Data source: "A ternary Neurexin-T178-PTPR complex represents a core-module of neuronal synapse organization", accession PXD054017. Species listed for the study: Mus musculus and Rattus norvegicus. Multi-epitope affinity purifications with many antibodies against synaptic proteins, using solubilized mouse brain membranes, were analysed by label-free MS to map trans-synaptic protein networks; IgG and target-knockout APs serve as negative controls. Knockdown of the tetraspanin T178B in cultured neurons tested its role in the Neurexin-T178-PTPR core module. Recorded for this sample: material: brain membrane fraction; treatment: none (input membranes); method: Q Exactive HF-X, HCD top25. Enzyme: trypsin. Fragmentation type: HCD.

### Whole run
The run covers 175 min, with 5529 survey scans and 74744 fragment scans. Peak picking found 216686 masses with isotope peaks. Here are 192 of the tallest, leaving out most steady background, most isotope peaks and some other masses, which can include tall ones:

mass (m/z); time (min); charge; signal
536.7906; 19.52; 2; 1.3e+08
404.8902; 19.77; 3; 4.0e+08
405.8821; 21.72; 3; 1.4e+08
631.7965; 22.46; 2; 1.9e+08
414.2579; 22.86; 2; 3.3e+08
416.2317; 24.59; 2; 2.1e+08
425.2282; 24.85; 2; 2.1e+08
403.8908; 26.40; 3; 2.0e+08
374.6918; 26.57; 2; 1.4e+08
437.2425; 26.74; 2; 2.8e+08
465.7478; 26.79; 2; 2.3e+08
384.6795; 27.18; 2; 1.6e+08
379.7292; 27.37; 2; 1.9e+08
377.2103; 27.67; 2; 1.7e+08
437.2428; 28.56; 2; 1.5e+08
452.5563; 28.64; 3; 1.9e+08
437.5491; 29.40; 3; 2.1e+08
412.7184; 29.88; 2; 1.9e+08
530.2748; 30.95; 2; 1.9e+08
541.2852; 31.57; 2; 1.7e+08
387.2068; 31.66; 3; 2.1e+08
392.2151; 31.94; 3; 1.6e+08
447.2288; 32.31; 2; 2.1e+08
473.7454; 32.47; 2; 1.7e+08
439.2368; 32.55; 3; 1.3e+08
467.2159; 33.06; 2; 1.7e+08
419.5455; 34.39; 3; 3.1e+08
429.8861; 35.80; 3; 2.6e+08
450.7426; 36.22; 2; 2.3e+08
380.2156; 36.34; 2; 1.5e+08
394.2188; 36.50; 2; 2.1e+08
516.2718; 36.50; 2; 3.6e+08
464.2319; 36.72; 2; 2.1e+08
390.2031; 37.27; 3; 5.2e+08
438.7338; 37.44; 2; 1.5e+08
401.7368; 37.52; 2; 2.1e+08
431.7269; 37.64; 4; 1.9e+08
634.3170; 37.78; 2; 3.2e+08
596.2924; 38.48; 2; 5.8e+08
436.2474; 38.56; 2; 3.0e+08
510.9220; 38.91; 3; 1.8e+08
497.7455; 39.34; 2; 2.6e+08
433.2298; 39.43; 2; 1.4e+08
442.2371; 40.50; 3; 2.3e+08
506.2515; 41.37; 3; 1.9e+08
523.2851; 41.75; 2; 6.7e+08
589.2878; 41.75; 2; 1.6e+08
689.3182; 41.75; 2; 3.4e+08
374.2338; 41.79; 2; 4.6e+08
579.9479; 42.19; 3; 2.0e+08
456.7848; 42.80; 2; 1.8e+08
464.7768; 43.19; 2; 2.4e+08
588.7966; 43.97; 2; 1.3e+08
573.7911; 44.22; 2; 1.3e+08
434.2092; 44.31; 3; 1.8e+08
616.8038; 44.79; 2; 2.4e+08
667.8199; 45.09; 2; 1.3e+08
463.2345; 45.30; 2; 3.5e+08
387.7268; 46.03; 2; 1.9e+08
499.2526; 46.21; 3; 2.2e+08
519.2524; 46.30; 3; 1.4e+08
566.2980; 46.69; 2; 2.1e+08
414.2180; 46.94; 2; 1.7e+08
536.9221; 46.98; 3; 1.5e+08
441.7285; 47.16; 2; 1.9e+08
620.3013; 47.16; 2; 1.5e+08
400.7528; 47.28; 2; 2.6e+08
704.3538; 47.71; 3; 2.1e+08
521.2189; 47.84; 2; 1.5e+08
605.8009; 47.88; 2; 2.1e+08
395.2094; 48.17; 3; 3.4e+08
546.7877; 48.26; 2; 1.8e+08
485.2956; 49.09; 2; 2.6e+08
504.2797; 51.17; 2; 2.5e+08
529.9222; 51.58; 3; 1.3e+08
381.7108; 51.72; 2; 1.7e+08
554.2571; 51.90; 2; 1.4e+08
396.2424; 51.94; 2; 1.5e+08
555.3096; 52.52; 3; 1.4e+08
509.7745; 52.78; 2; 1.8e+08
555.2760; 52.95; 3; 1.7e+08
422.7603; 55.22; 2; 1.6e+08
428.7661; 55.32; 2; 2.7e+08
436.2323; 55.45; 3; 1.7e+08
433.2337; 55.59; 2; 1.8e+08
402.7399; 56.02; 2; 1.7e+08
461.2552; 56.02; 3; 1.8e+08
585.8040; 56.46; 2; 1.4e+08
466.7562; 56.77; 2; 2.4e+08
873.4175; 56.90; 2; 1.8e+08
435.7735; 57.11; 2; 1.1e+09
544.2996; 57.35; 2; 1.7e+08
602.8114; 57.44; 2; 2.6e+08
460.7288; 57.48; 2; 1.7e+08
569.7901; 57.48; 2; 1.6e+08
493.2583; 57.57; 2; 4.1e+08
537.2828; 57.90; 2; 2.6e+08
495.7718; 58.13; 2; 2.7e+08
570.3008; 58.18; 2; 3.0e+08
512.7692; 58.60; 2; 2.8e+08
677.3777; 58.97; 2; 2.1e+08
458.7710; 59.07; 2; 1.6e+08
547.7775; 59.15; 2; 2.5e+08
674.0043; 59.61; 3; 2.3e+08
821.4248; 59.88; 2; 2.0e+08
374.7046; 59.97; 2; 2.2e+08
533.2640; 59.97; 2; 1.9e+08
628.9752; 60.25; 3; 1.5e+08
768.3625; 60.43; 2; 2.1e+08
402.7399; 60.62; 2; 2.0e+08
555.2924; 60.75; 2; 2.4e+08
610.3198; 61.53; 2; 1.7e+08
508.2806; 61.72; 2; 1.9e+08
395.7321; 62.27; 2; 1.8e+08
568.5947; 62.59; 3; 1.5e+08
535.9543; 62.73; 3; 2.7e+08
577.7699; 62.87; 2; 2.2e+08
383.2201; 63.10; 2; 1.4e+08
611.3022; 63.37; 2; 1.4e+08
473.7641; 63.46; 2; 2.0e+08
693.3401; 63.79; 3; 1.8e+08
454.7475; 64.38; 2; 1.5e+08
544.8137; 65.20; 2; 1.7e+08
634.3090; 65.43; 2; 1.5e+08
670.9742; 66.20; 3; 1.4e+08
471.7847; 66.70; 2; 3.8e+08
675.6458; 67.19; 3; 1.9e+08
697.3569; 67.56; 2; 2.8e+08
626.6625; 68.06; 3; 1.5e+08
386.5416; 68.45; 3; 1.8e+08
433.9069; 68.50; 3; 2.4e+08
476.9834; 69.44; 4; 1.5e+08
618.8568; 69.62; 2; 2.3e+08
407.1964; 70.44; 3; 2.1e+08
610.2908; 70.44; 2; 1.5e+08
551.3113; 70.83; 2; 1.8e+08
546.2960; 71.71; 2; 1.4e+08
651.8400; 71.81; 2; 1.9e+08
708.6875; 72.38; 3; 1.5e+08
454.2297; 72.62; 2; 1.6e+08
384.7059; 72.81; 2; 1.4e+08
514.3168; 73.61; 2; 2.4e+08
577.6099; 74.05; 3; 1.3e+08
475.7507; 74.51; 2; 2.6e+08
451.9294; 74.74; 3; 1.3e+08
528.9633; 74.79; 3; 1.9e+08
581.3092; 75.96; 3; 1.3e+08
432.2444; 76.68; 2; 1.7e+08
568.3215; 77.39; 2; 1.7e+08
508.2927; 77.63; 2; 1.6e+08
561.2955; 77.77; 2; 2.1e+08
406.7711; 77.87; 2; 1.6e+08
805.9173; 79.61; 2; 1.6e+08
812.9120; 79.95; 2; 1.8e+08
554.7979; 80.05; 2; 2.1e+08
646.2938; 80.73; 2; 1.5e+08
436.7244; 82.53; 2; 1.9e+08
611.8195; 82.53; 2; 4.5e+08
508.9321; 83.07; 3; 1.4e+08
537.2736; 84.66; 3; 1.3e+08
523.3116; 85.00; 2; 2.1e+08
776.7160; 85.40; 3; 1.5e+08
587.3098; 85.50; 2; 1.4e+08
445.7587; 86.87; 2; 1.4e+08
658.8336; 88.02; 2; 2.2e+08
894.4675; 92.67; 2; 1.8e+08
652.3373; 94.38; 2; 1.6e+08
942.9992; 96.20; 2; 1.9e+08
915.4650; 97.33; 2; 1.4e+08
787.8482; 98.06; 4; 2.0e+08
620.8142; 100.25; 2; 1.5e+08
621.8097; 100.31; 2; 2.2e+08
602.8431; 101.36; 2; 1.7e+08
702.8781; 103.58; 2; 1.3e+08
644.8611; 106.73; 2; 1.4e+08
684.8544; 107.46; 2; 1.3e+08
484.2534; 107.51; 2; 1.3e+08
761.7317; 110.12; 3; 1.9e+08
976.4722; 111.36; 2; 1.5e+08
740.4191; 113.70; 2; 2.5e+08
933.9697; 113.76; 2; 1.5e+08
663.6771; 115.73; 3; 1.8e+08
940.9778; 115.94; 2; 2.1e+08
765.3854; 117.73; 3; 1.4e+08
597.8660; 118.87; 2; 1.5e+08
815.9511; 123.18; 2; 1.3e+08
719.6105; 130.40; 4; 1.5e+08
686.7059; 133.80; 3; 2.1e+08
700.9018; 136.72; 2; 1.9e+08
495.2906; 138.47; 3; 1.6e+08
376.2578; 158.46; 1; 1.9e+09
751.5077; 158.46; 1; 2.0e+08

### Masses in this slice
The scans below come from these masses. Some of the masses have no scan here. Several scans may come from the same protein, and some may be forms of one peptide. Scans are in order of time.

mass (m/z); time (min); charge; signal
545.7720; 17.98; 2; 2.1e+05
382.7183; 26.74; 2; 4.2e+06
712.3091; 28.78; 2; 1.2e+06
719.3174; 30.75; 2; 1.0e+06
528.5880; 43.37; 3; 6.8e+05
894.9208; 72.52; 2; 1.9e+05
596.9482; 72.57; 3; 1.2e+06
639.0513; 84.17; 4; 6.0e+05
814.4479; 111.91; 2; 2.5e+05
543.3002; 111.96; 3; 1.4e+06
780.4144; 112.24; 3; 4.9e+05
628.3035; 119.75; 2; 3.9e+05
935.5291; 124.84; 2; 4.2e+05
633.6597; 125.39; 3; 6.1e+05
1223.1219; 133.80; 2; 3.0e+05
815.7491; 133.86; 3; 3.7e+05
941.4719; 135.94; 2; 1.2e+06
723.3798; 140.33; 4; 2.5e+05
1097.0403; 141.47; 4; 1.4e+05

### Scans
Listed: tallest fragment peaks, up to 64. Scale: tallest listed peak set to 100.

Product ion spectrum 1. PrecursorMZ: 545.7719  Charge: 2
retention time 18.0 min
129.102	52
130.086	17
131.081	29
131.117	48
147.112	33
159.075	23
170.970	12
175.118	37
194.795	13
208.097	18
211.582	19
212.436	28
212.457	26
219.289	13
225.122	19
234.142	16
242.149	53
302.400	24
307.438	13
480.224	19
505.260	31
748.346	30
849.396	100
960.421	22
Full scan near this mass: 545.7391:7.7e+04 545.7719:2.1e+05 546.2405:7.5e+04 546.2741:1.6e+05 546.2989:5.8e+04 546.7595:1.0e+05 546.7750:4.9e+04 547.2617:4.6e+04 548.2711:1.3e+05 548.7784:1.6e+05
Best candidate: unassigned

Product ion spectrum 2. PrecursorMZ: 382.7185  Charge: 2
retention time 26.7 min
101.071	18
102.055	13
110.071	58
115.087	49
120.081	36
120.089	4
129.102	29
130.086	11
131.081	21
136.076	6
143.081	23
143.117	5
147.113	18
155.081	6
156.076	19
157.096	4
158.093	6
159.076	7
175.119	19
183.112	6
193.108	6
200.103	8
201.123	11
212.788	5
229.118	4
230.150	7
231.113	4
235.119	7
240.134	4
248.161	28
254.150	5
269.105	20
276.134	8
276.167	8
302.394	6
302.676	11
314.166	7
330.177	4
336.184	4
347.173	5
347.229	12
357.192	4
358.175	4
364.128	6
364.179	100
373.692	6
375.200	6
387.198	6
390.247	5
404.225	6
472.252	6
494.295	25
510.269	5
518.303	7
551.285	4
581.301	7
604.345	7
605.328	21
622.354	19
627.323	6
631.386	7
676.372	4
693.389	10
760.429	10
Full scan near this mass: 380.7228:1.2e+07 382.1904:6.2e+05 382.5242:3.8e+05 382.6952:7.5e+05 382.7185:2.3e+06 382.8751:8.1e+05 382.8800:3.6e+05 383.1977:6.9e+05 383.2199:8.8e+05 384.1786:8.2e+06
Best candidate: AAQFVTK - almost certain
Source protein: Sortilin-related receptor (Sorl1, O88307)
Interpreted peaks:
a2	115.09
imm F	120.08
y1-H2O	129.10
y2	248.16
y4	494.30
b2	143.08
y5-NH3	605.33
y5	622.35
y1	147.11
imm Q	101.07
y3	347.23
y5-H2O(2+)	302.68
y1-NH3	130.09
y6	693.39
y5-H2O	604.35
y2-H2O	230.15
internal QFV	375.20
internal AQF	347.17
y6-NH3	676.37

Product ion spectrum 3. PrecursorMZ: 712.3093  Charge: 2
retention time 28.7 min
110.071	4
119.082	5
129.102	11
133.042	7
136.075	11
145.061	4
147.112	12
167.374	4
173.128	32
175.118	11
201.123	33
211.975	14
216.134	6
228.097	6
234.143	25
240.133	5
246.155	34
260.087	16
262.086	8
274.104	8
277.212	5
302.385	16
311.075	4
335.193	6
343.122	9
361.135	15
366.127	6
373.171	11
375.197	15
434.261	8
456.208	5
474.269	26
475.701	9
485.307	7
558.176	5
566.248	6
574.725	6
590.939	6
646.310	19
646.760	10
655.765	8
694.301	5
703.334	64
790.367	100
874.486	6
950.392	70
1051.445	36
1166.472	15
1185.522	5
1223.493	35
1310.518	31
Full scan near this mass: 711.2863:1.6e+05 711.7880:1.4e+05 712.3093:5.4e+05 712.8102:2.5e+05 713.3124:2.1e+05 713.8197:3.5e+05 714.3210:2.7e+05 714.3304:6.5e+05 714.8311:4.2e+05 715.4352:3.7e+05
Best candidate: ISGDTC(+57.02)SGGDVEAR - almost certain
Source protein: Sortilin-related receptor (Sorl1, O88307)
Interpreted peaks:
y8	790.37
y9	950.39
y7	703.33
y10	1051.45
y12	1223.49
y2	246.16
b2	201.12
a2	173.13
y13	1310.52
y4	474.27
y6	646.31
internal SGD	260.09
internal SGDT	361.14
y11	1166.47
y3	375.20
y1	175.12
b4	373.17
y13-H2O(2+)	646.76
y9(2+)	475.70
internal GDT	274.10
internal TC(+57.02)	262.09
y13(2+)	655.77
imm C(cam)	133.04
b5-H2O	456.21
b3-H2O	240.13
internal SG	145.06

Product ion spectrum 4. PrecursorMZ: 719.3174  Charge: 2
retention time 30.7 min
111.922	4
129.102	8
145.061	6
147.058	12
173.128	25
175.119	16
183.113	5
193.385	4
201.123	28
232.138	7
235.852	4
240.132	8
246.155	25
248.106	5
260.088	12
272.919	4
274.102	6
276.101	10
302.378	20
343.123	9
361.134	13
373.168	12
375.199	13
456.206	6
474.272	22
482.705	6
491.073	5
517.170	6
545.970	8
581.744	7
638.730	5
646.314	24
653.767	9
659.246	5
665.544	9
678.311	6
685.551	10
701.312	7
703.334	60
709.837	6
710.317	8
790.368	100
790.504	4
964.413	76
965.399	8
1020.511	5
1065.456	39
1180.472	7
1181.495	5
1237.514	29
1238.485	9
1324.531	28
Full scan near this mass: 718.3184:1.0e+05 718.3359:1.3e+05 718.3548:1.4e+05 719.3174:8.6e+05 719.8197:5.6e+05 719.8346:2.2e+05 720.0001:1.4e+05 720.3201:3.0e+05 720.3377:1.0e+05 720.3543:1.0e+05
Against scan 3, this peptide measures about 14.02 Da heavier. Shared peaks include scan 3's b4, y1, y2, y3, y4, y6, y7 and y8. Moved by the same mass, divided by the ion's charge: scan 3's y9 to 964.41, y9(2+) to 482.71, y10 to 1065.46, y11 to 1180.47, y12 to 1237.51.
Best candidate: ISGDTC(+71.04)SGGDVEAR - highly likely
Source protein: Sortilin-related receptor (Sorl1, O88307)
Interpreted peaks:
y8	790.37
y9	964.41
y7	703.33
y10	1065.46
y12	1237.51
y13	1324.53
b2	201.12
y2	246.16
a2	173.13
y6	646.31
y4	474.27
y1	175.12
internal SGDT	361.13
y3	375.20
internal SGD	260.09
b4	373.17
internal TC(+71.04)	276.10
y13-H2O(2+)	653.77
b3-H2O	240.13
precursor-H2O(2+)	710.32
y11	1180.47
y11-H2O(2+)	581.74
b5-H2O	456.21
y9(2+)	482.71
internal GDT	274.10
internal SG	145.06
internal TC(+71.04)-CO	248.11
y11 M+1	1181.50
b2-H2O	183.11

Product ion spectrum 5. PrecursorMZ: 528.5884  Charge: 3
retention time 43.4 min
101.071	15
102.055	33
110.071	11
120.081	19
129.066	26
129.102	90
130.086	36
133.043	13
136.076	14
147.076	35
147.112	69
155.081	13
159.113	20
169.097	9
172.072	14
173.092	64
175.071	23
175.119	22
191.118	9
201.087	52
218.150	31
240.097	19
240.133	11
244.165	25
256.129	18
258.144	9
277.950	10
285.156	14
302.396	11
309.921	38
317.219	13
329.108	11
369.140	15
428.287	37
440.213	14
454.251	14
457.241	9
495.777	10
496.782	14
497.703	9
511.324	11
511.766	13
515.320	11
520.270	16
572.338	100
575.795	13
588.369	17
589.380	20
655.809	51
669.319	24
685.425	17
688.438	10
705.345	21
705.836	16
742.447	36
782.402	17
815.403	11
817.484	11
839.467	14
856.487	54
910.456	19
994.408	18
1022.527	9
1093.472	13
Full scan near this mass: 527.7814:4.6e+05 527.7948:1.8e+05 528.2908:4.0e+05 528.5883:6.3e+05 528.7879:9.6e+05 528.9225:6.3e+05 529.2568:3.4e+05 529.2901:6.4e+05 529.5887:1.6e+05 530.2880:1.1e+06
Best candidate: SSVC(+57.02)QN(+0.98)GRDYVVAK - almost certain
Source protein: Sortilin (Sort1, Q6PHU5)
Interpreted peaks:
y1-H2O	129.10
y1	147.11
y11(2+)	655.81
y1-NH3	130.09
a2	147.08
y2	218.15
b2	175.07
y12(2+)	705.35
y3(2+)	159.11
b3-H2O	256.13
y12(2+) M+1	705.84
imm Q	101.07
y8(2+)	454.25
imm Y	136.08
y3	317.22
imm C(cam)	133.04
y9(2+)	511.77
y10(2+)	575.80
y9	1022.53

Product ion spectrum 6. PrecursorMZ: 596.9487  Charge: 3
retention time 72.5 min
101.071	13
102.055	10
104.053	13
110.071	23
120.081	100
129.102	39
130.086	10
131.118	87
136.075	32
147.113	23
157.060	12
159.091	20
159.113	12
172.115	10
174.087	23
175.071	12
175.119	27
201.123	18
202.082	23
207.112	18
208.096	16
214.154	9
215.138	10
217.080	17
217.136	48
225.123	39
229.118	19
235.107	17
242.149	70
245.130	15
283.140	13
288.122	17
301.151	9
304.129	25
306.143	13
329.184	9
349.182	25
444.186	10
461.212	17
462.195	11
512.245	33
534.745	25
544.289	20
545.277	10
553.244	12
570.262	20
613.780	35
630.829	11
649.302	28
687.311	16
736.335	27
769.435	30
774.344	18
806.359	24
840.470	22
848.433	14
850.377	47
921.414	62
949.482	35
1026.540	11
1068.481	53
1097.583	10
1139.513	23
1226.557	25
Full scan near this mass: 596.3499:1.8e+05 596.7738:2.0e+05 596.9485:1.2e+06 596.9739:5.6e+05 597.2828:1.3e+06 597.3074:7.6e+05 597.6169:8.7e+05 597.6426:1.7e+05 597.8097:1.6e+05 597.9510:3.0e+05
Best candidate: LQSSFSAFANSHYSSR - almost certain
Source protein: Sortilin-related receptor (Sorl1, O88307)
Interpreted peaks:
imm F	120.08
b2	242.15
y8	921.41
y9	1068.48
y7	850.38
b2-NH3	225.12
y11(2+)	613.78
y4	512.25
imm Y	136.08
y5	649.30
y6	736.34
y1	175.12
y9(2+)	534.75
y3	349.18
y11	1226.56
internal NS	202.08
imm H	110.07
internal NS-CO	174.09
y10	1139.51
y10(2+)	570.26
internal SF-CO	207.11
y14(2+)	774.34
y8(2+)	461.21
internal SF	235.11
y12(2+)	687.31
imm Q	101.07
internal FSA	306.14
internal SS-H2O	157.06
internal SS	175.07
a2	214.15
b3	329.18

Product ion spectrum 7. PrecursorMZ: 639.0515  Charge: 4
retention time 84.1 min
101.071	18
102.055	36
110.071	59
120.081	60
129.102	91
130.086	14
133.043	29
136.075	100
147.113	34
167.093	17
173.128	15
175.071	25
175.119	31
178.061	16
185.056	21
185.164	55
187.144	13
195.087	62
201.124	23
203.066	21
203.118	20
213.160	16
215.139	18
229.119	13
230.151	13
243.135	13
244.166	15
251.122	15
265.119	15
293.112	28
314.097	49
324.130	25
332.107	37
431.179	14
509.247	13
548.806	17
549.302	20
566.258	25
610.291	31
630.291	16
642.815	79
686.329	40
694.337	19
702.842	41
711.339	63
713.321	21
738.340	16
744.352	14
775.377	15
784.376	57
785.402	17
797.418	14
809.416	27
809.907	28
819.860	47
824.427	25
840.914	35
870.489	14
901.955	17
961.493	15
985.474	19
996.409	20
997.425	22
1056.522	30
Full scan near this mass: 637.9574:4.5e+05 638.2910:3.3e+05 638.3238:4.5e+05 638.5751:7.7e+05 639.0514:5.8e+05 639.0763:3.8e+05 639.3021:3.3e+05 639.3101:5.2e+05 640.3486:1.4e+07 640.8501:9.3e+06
Best candidate: GHELEFC(+57.02)LYGKEEHLTTNGYR - almost certain
Source protein: Sortilin (Sort1, Q6PHU5)
Interpreted peaks:
imm Y	136.08
y6	711.34
b2	195.09
imm F	120.08
imm H	110.07
y13(2+)	784.38
y12(2+)	702.84
imm E	102.06
y14(2+)	840.91
y1	175.12
y5	610.29
imm C(cam)	133.04
b3	324.13
y7	824.43
b5	566.26
b6	713.32
y16-H2O(2+)	985.47
a2	167.09
y13-H2O(2+)	775.38
y8	961.49
y4	509.25

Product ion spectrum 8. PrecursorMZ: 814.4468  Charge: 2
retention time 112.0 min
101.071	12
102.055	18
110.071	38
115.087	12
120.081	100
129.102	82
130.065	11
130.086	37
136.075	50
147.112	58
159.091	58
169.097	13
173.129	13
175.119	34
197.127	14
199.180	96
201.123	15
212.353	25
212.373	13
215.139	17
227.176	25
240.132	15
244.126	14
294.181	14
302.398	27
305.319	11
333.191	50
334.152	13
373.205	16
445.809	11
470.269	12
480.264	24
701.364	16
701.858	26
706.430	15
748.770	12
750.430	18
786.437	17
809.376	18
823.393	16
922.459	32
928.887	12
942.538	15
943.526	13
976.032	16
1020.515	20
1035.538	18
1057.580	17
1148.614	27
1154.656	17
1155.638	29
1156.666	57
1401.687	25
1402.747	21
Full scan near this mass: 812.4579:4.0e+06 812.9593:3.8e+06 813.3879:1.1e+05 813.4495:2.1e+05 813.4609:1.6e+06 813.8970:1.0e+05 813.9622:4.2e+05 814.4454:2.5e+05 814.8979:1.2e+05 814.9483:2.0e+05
Best candidate: IITENDHVLLFWK - almost certain
Source protein: Sortilin-related receptor (Sorl1, O88307)
Interpreted peaks:
imm F	120.08
a2	199.18
y1-H2O	129.10
imm W	159.09
y1	147.11
y2	333.19
imm H	110.07
y1-NH3	130.09
b8	922.46
b10	1148.61
y11(2+) M+1	701.86
y11	1401.69
b2	227.18
y3	480.26
b9	1035.54
imm E	102.06
internal IT	215.14
y8	1057.58
y11(2+)	701.36
b7	823.39
y7	942.54
y5	706.43
internal IT-H2O	197.13
internal FW	334.15
y7 M+1	943.53

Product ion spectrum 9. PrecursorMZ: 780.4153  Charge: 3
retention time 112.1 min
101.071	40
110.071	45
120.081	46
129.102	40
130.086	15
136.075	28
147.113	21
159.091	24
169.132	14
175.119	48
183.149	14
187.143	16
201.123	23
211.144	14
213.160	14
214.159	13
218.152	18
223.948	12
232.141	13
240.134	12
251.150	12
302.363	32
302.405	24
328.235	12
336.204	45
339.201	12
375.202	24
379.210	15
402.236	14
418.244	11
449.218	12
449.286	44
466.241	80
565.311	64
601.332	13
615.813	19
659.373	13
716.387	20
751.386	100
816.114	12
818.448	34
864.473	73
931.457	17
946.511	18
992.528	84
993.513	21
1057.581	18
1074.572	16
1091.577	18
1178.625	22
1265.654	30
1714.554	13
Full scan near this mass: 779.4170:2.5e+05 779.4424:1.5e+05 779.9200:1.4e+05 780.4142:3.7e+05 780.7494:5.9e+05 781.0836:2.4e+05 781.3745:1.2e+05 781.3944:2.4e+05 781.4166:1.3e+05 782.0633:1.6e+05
Best candidate: VVHLPGSQQQSSVQLWVSFGR - almost certain
Source protein: Sortilin-related receptor (Sorl1, O88307)
Interpreted peaks:
y6	751.39
y8	992.53
y4	466.24
y7	864.47
y5	565.31
y1	175.12
imm F	120.08
imm H	110.07
b3	336.20
b4	449.29
imm Q	101.07
b8	818.45
y11	1265.65
imm W	159.09
y10	1178.63
y18-H2O(2+)	993.51
b12-H2O(2+)	615.81
b9	946.51
b10	1074.57
y3	379.21
internal LP-CO	183.15
internal LP	211.14
y2	232.14
internal HL	251.15
y4-NH3	449.22

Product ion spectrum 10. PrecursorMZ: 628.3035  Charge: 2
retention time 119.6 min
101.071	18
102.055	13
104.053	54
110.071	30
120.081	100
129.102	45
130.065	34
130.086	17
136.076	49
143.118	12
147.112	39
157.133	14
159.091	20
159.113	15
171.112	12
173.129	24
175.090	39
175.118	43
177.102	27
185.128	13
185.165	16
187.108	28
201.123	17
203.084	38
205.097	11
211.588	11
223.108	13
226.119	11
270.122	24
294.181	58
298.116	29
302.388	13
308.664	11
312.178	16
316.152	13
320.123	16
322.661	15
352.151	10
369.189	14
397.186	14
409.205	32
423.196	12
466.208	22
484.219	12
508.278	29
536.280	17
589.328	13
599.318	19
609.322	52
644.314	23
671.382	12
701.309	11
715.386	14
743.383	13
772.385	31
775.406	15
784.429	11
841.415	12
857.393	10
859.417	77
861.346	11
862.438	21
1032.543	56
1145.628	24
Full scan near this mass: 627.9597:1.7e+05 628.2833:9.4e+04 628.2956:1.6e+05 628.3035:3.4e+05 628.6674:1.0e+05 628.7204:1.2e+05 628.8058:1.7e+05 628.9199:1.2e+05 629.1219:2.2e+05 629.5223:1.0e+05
Best candidate: (-17.03)-QWVSYTVDFK - almost certain
Source protein: Sortilin (Sort1, Q6PHU5)
Interpreted peaks:
imm F	120.08
y7	859.42
y2	294.18
y5	609.32
imm Y	136.08
y1-H2O	129.10
y1	147.11
y3	409.21
y6	772.39
y4	508.28
b2	298.12
internal VS	187.11
a2	270.12
internal TV-CO	173.13
b4-H2O	466.21
imm W	159.09
imm Q	101.07
y1-NH3	130.09
internal TV	201.12
internal VS-CO	159.11
b3	397.19
a3	369.19
internal TVD	316.15
b4	484.22
y7-H2O	841.42
internal SYT	352.15
Likely co-fragmented peptide: MAIVADHLGLSWTELAR, 3+, precursor 628.33. Ions: y1 175.12, b2 203.08, y5 589.33, y6 775.41, y7 862.44, y9 1032.54, y10 1145.63

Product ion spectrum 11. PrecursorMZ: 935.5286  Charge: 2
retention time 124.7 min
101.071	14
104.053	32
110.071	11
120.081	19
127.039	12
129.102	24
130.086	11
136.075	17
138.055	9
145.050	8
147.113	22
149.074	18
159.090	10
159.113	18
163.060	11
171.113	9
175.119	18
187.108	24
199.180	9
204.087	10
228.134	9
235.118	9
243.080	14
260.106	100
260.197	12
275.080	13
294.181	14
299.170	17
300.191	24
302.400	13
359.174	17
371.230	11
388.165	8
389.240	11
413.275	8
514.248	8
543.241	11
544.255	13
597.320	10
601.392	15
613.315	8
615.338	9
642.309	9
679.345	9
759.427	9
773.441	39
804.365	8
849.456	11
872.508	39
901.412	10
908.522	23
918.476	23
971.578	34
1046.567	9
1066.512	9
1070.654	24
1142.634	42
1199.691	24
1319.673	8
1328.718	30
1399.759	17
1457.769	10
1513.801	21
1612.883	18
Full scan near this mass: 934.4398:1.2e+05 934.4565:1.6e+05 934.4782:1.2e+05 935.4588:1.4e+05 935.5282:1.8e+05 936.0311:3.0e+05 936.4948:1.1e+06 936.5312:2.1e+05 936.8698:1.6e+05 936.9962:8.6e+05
Best candidate: SVILDSLPHPYAIAVFK - almost certain
Source protein: Sortilin-related receptor (Sorl1, O88307)
Interpreted peaks:
y10	1142.63
b2	187.11
y1-H2O	129.10
b3	300.19
y8	908.52
y1	147.11
imm F	120.08
a2	159.11
imm Y	136.08
y2	294.18
imm H	110.07
y1-NH3	130.09
y13	1457.77
b6-H2O	597.32
b6	615.34
b4	413.28
Likely co-fragmented peptide: MQVNAEEVVVGDLVEIK, 2+, precursor 936.49. Ions: b2 260.11, y2 260.20, b3 359.17, y3 389.24, b5 544.26, y5 601.39, y7 773.44, y8 872.51, b8 901.41, y9 971.58, y10 1070.65, y11 1199.69, y12 1328.72, y13 1399.76, y14 1513.80, y15 1612.88

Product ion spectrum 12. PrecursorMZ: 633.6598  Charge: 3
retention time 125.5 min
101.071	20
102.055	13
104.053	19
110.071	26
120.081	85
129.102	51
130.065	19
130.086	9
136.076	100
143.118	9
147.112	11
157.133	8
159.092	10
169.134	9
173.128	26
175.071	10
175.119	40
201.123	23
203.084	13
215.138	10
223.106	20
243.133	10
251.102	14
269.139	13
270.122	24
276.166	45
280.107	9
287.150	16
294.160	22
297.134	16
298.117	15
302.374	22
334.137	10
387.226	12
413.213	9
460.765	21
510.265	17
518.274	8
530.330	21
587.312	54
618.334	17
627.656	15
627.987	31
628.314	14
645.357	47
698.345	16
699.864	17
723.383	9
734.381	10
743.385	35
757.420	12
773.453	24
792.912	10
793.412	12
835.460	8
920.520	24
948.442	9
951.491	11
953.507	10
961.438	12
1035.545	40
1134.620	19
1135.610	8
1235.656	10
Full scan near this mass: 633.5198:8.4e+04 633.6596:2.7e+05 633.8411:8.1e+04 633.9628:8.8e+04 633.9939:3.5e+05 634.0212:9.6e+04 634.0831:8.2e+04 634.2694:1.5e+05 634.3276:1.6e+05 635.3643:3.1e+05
Best candidate: QWVSYTVDFKDILER - almost certain
Source protein: Sortilin (Sort1, Q6PHU5)
Interpreted peaks:
imm Y	136.08
imm F	120.08
y5	645.36
internal FK	276.17
y1	175.12
y8	1035.55
y12(2+)	743.39
precursor-NH3(3+)	627.99
internal TV-CO	173.13
y7	920.52
y6	773.45
internal TV	201.12
y4	530.33
y7(2+)	460.77
internal SY-CO	223.11
a1	101.07
y9	1134.62
y10(2+)	618.33
y11(2+)	699.86
a2	287.15
b2-H2O	297.13
precursor-H2O(3+)	627.66
b2-NH3	298.12
precursor-NH3(3+) M+1	628.31
internal SY	251.10
imm E	102.06
b8-H2O	961.44
y13(2+) M+1	793.41
y6(2+)	387.23
y10	1235.66
imm W	159.09
internal LE	243.13
y12-H2O(2+)	734.38
internal LE-CO	215.14
y13(2+)	792.91
y8(2+)	518.27
y9 M+1	1135.61

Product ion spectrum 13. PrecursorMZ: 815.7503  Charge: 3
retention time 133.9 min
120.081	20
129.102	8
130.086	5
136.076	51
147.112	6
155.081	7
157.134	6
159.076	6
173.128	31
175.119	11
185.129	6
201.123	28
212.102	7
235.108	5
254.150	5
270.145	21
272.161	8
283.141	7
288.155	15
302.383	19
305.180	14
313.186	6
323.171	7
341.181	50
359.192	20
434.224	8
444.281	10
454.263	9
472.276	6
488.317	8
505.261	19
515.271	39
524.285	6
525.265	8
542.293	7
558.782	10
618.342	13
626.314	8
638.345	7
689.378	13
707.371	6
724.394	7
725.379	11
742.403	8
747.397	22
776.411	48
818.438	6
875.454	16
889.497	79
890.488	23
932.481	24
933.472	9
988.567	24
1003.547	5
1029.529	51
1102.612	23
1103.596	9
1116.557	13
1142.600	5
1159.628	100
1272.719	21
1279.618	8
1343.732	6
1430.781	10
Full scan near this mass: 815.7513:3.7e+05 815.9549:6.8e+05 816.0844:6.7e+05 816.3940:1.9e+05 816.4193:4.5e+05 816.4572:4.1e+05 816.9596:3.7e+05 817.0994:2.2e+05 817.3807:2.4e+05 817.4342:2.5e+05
Best candidate: FSLSLENVLYYSPGGAGSDTLVR - almost certain
Source protein: Sortilin-related receptor (Sorl1, O88307)
Interpreted peaks:
y11	1029.53
imm Y	136.08
y11(2+)	515.27
y10	932.48
y7	747.40
internal SLS-H2O	270.15
imm F	120.08
y9	875.45
internal SLS	288.16
y12	1116.56
y1	175.12
y12(2+)	558.78
y10 M+1	933.47
y13	1279.62
y4	488.32
internal PGGA	283.14
internal PGG	212.10
y8	818.44
b9	1003.55
b2	235.11

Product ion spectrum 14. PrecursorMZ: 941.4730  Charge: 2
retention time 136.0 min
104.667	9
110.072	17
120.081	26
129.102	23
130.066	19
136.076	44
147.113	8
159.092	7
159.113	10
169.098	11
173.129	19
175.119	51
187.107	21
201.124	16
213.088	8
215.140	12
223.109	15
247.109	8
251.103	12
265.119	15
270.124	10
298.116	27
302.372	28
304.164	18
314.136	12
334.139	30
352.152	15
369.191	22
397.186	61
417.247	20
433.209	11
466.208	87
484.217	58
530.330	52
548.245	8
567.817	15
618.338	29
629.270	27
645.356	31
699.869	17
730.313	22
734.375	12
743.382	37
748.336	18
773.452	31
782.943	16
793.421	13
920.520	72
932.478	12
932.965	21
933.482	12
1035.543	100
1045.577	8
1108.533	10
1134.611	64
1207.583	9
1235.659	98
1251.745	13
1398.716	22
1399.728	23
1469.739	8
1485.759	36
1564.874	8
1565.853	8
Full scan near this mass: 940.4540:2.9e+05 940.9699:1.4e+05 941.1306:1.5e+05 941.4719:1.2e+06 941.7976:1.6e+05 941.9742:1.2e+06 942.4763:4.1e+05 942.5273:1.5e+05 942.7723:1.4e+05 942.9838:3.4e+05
Compared with scan 12, the neutral mass is about 17.03 Da lighter. Shared peaks include that scan's y6, y7, y8, y9, y10, y10(2+), y11(2+) and y12(2+).
Best candidate: (-17.03)-QWVSYTVDFKDILER - almost certain
Source protein: Sortilin (Sort1, Q6PHU5)
Interpreted peaks:
y8	1035.54
y10	1235.66
b4-H2O	466.21
y7	920.52
y9	1134.61
b3	397.19
b4	484.22
y4	530.33
y1	175.12
imm Y	136.08
y12(2+)	743.38
y12	1485.76
y5	645.36
y6	773.45
internal SYT-H2O	334.14
y10(2+)	618.34
b2	298.12
b5-H2O	629.27
imm F	120.08
y11 M+1	1399.73
a3	369.19
y11	1398.72
b6-H2O	730.31
precursor-NH3(2+)	932.97
internal VS	187.11
y3	417.25
internal TV-CO	173.13
b6	748.34
y2	304.16
y11(2+)	699.87
internal TV	201.12
internal YT	265.12
internal SYT	352.15
y9(2+)	567.82
internal SY-CO	223.11
precursor-NH3(2+) M+1	933.48
internal SY	251.10
precursor-H2O(2+)	932.48
y12-H2O(2+)	734.38
internal VS-H2O	169.10
internal VS-CO	159.11
a2	270.12
internal YT-H2O	247.11
imm W	159.09

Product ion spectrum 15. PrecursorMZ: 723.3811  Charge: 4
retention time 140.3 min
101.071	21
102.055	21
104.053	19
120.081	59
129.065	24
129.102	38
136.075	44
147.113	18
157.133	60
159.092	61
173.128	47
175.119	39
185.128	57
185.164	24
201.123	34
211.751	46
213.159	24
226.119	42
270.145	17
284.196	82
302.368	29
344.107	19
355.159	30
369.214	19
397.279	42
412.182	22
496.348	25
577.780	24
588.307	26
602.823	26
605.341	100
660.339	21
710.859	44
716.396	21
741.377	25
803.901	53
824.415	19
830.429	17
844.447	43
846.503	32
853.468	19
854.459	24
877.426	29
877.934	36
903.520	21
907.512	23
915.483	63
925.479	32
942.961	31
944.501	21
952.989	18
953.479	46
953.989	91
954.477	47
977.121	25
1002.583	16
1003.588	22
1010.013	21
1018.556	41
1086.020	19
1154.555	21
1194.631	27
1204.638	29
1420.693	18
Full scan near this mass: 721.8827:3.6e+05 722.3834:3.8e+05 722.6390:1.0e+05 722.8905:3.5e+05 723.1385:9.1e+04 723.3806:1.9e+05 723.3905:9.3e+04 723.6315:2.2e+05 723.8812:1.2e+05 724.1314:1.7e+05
Best candidate: ALVLVPQEGVMFWTDWGDLKPGIYR - almost certain
Source protein: Sortilin-related receptor (Sorl1, O88307)
Interpreted peaks:
y5	605.34
b3	284.20
imm W	159.09
a2	157.13
imm F	120.08
b2	185.13
y13(2+)	803.90
imm Y	136.08
y12(2+)	710.86
b4	397.28
internal PQ	226.12
y9	1018.56
y1	175.12
y14(2+) M+1	877.93
y7	846.50
y15(2+)	942.96
internal PQE	355.16
y14(2+)	877.43
y10	1204.64
y10(2+)	602.82
y5-NH3	588.31
b5	496.35
internal LV	213.16
internal LV-CO	185.16
b9	907.51
internal PQEG	412.18
y8-NH3	944.50
imm E	102.06
y6-NH3	716.40
imm Q	101.07
y11(2+)	660.34
imm M	104.05
y12	1420.69

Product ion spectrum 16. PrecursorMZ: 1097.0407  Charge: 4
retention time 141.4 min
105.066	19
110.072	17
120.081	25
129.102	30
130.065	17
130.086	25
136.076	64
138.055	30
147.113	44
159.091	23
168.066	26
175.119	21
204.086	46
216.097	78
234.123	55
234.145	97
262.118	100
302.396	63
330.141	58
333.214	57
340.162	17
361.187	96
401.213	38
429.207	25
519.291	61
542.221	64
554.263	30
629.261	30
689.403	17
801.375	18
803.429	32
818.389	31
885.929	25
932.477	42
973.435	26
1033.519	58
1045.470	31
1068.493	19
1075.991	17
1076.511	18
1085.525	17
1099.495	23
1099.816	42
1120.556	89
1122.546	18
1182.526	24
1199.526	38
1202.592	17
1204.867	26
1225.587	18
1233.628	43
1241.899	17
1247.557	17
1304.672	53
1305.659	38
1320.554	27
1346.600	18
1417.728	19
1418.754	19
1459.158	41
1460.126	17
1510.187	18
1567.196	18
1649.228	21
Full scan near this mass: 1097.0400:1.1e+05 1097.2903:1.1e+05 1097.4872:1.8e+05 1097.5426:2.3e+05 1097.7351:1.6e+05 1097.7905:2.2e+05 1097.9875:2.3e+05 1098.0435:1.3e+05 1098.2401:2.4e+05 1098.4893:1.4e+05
Best candidate: NFVQTDLPFHPLTQMMYSPQNSDYLLALSTENGLWVSK - highly likely
Source protein: Sortilin (Sort1, Q6PHU5)
Interpreted peaks:
b2	262.12
y2	234.15
b3	361.19
y10	1120.56
imm Y	136.08
internal PQNSD	542.22
y4	519.29
y9	1033.52
internal QNS	330.14
y3	333.21
a2	234.12
y12	1304.67
y1	147.11
y11	1233.63
y8	932.48
y12 M+1	1305.66
y7	803.43
b7	818.39
b9-NH3	1045.47
y1-H2O	129.10
imm F	120.08
y1-NH3	130.09
b10-NH3	1182.53
imm W	159.09
y13	1417.73
y13 M+1	1418.75
b23(2+)	1346.60
b18(2+) M+1	1076.51
b7-NH3	801.38
internal PQN	340.16
imm H	110.07
b18(2+)	1075.99
y6	689.40

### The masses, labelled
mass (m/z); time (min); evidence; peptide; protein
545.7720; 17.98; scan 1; unknown; -
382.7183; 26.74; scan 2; AAQFVTK; Sorl1
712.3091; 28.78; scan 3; ISGDTC(+57.02)SGGDVEAR; Sorl1
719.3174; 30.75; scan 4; ISGDTC(+71.04)SGGDVEAR; Sorl1
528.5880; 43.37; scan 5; SSVC(+57.02)QN(+0.98)GRDYVVAK; Sort1
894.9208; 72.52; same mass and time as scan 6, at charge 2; LQSSFSAFANSHYSSR; Sorl1
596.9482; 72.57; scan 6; LQSSFSAFANSHYSSR; Sorl1
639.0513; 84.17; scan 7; GHELEFC(+57.02)LYGKEEHLTTNGYR; Sort1
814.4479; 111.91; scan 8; IITENDHVLLFWK; Sorl1
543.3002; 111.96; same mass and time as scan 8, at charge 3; IITENDHVLLFWK; Sorl1
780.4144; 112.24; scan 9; VVHLPGSQQQSSVQLWVSFGR; Sorl1
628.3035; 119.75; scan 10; (-17.03)-QWVSYTVDFK; Sort1
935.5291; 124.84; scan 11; SVILDSLPHPYAIAVFK; Sorl1
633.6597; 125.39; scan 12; QWVSYTVDFKDILER; Sort1
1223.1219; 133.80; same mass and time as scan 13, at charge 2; FSLSLENVLYYSPGGAGSDTLVR; Sorl1
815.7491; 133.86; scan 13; FSLSLENVLYYSPGGAGSDTLVR; Sorl1
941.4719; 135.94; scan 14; (-17.03)-QWVSYTVDFKDILER; Sort1
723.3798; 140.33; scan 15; ALVLVPQEGVMFWTDWGDLKPGIYR; Sorl1
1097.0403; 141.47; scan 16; NFVQTDLPFHPLTQMMYSPQNSDYLLALSTENGLWVSK; Sort1

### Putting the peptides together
- Scans 2, 3, 4, 6, 8, 9, 11, 13 and 15: 8 peptides of Sortilin-related receptor (Sorl1, O88307). These scans cover residues 312-332, 337-343, 382-404, 731-744, 880-904, 954-970, 2033-2045 and 2166-2181 of its 2215 residues.
- Scans 5, 7, 10, 12, 14 and 16: 5 peptides of Sortilin (Sort1, Q6PHU5). These scans cover residues 204-241, 594-608, 646-659 and 694-714 of its 825 residues.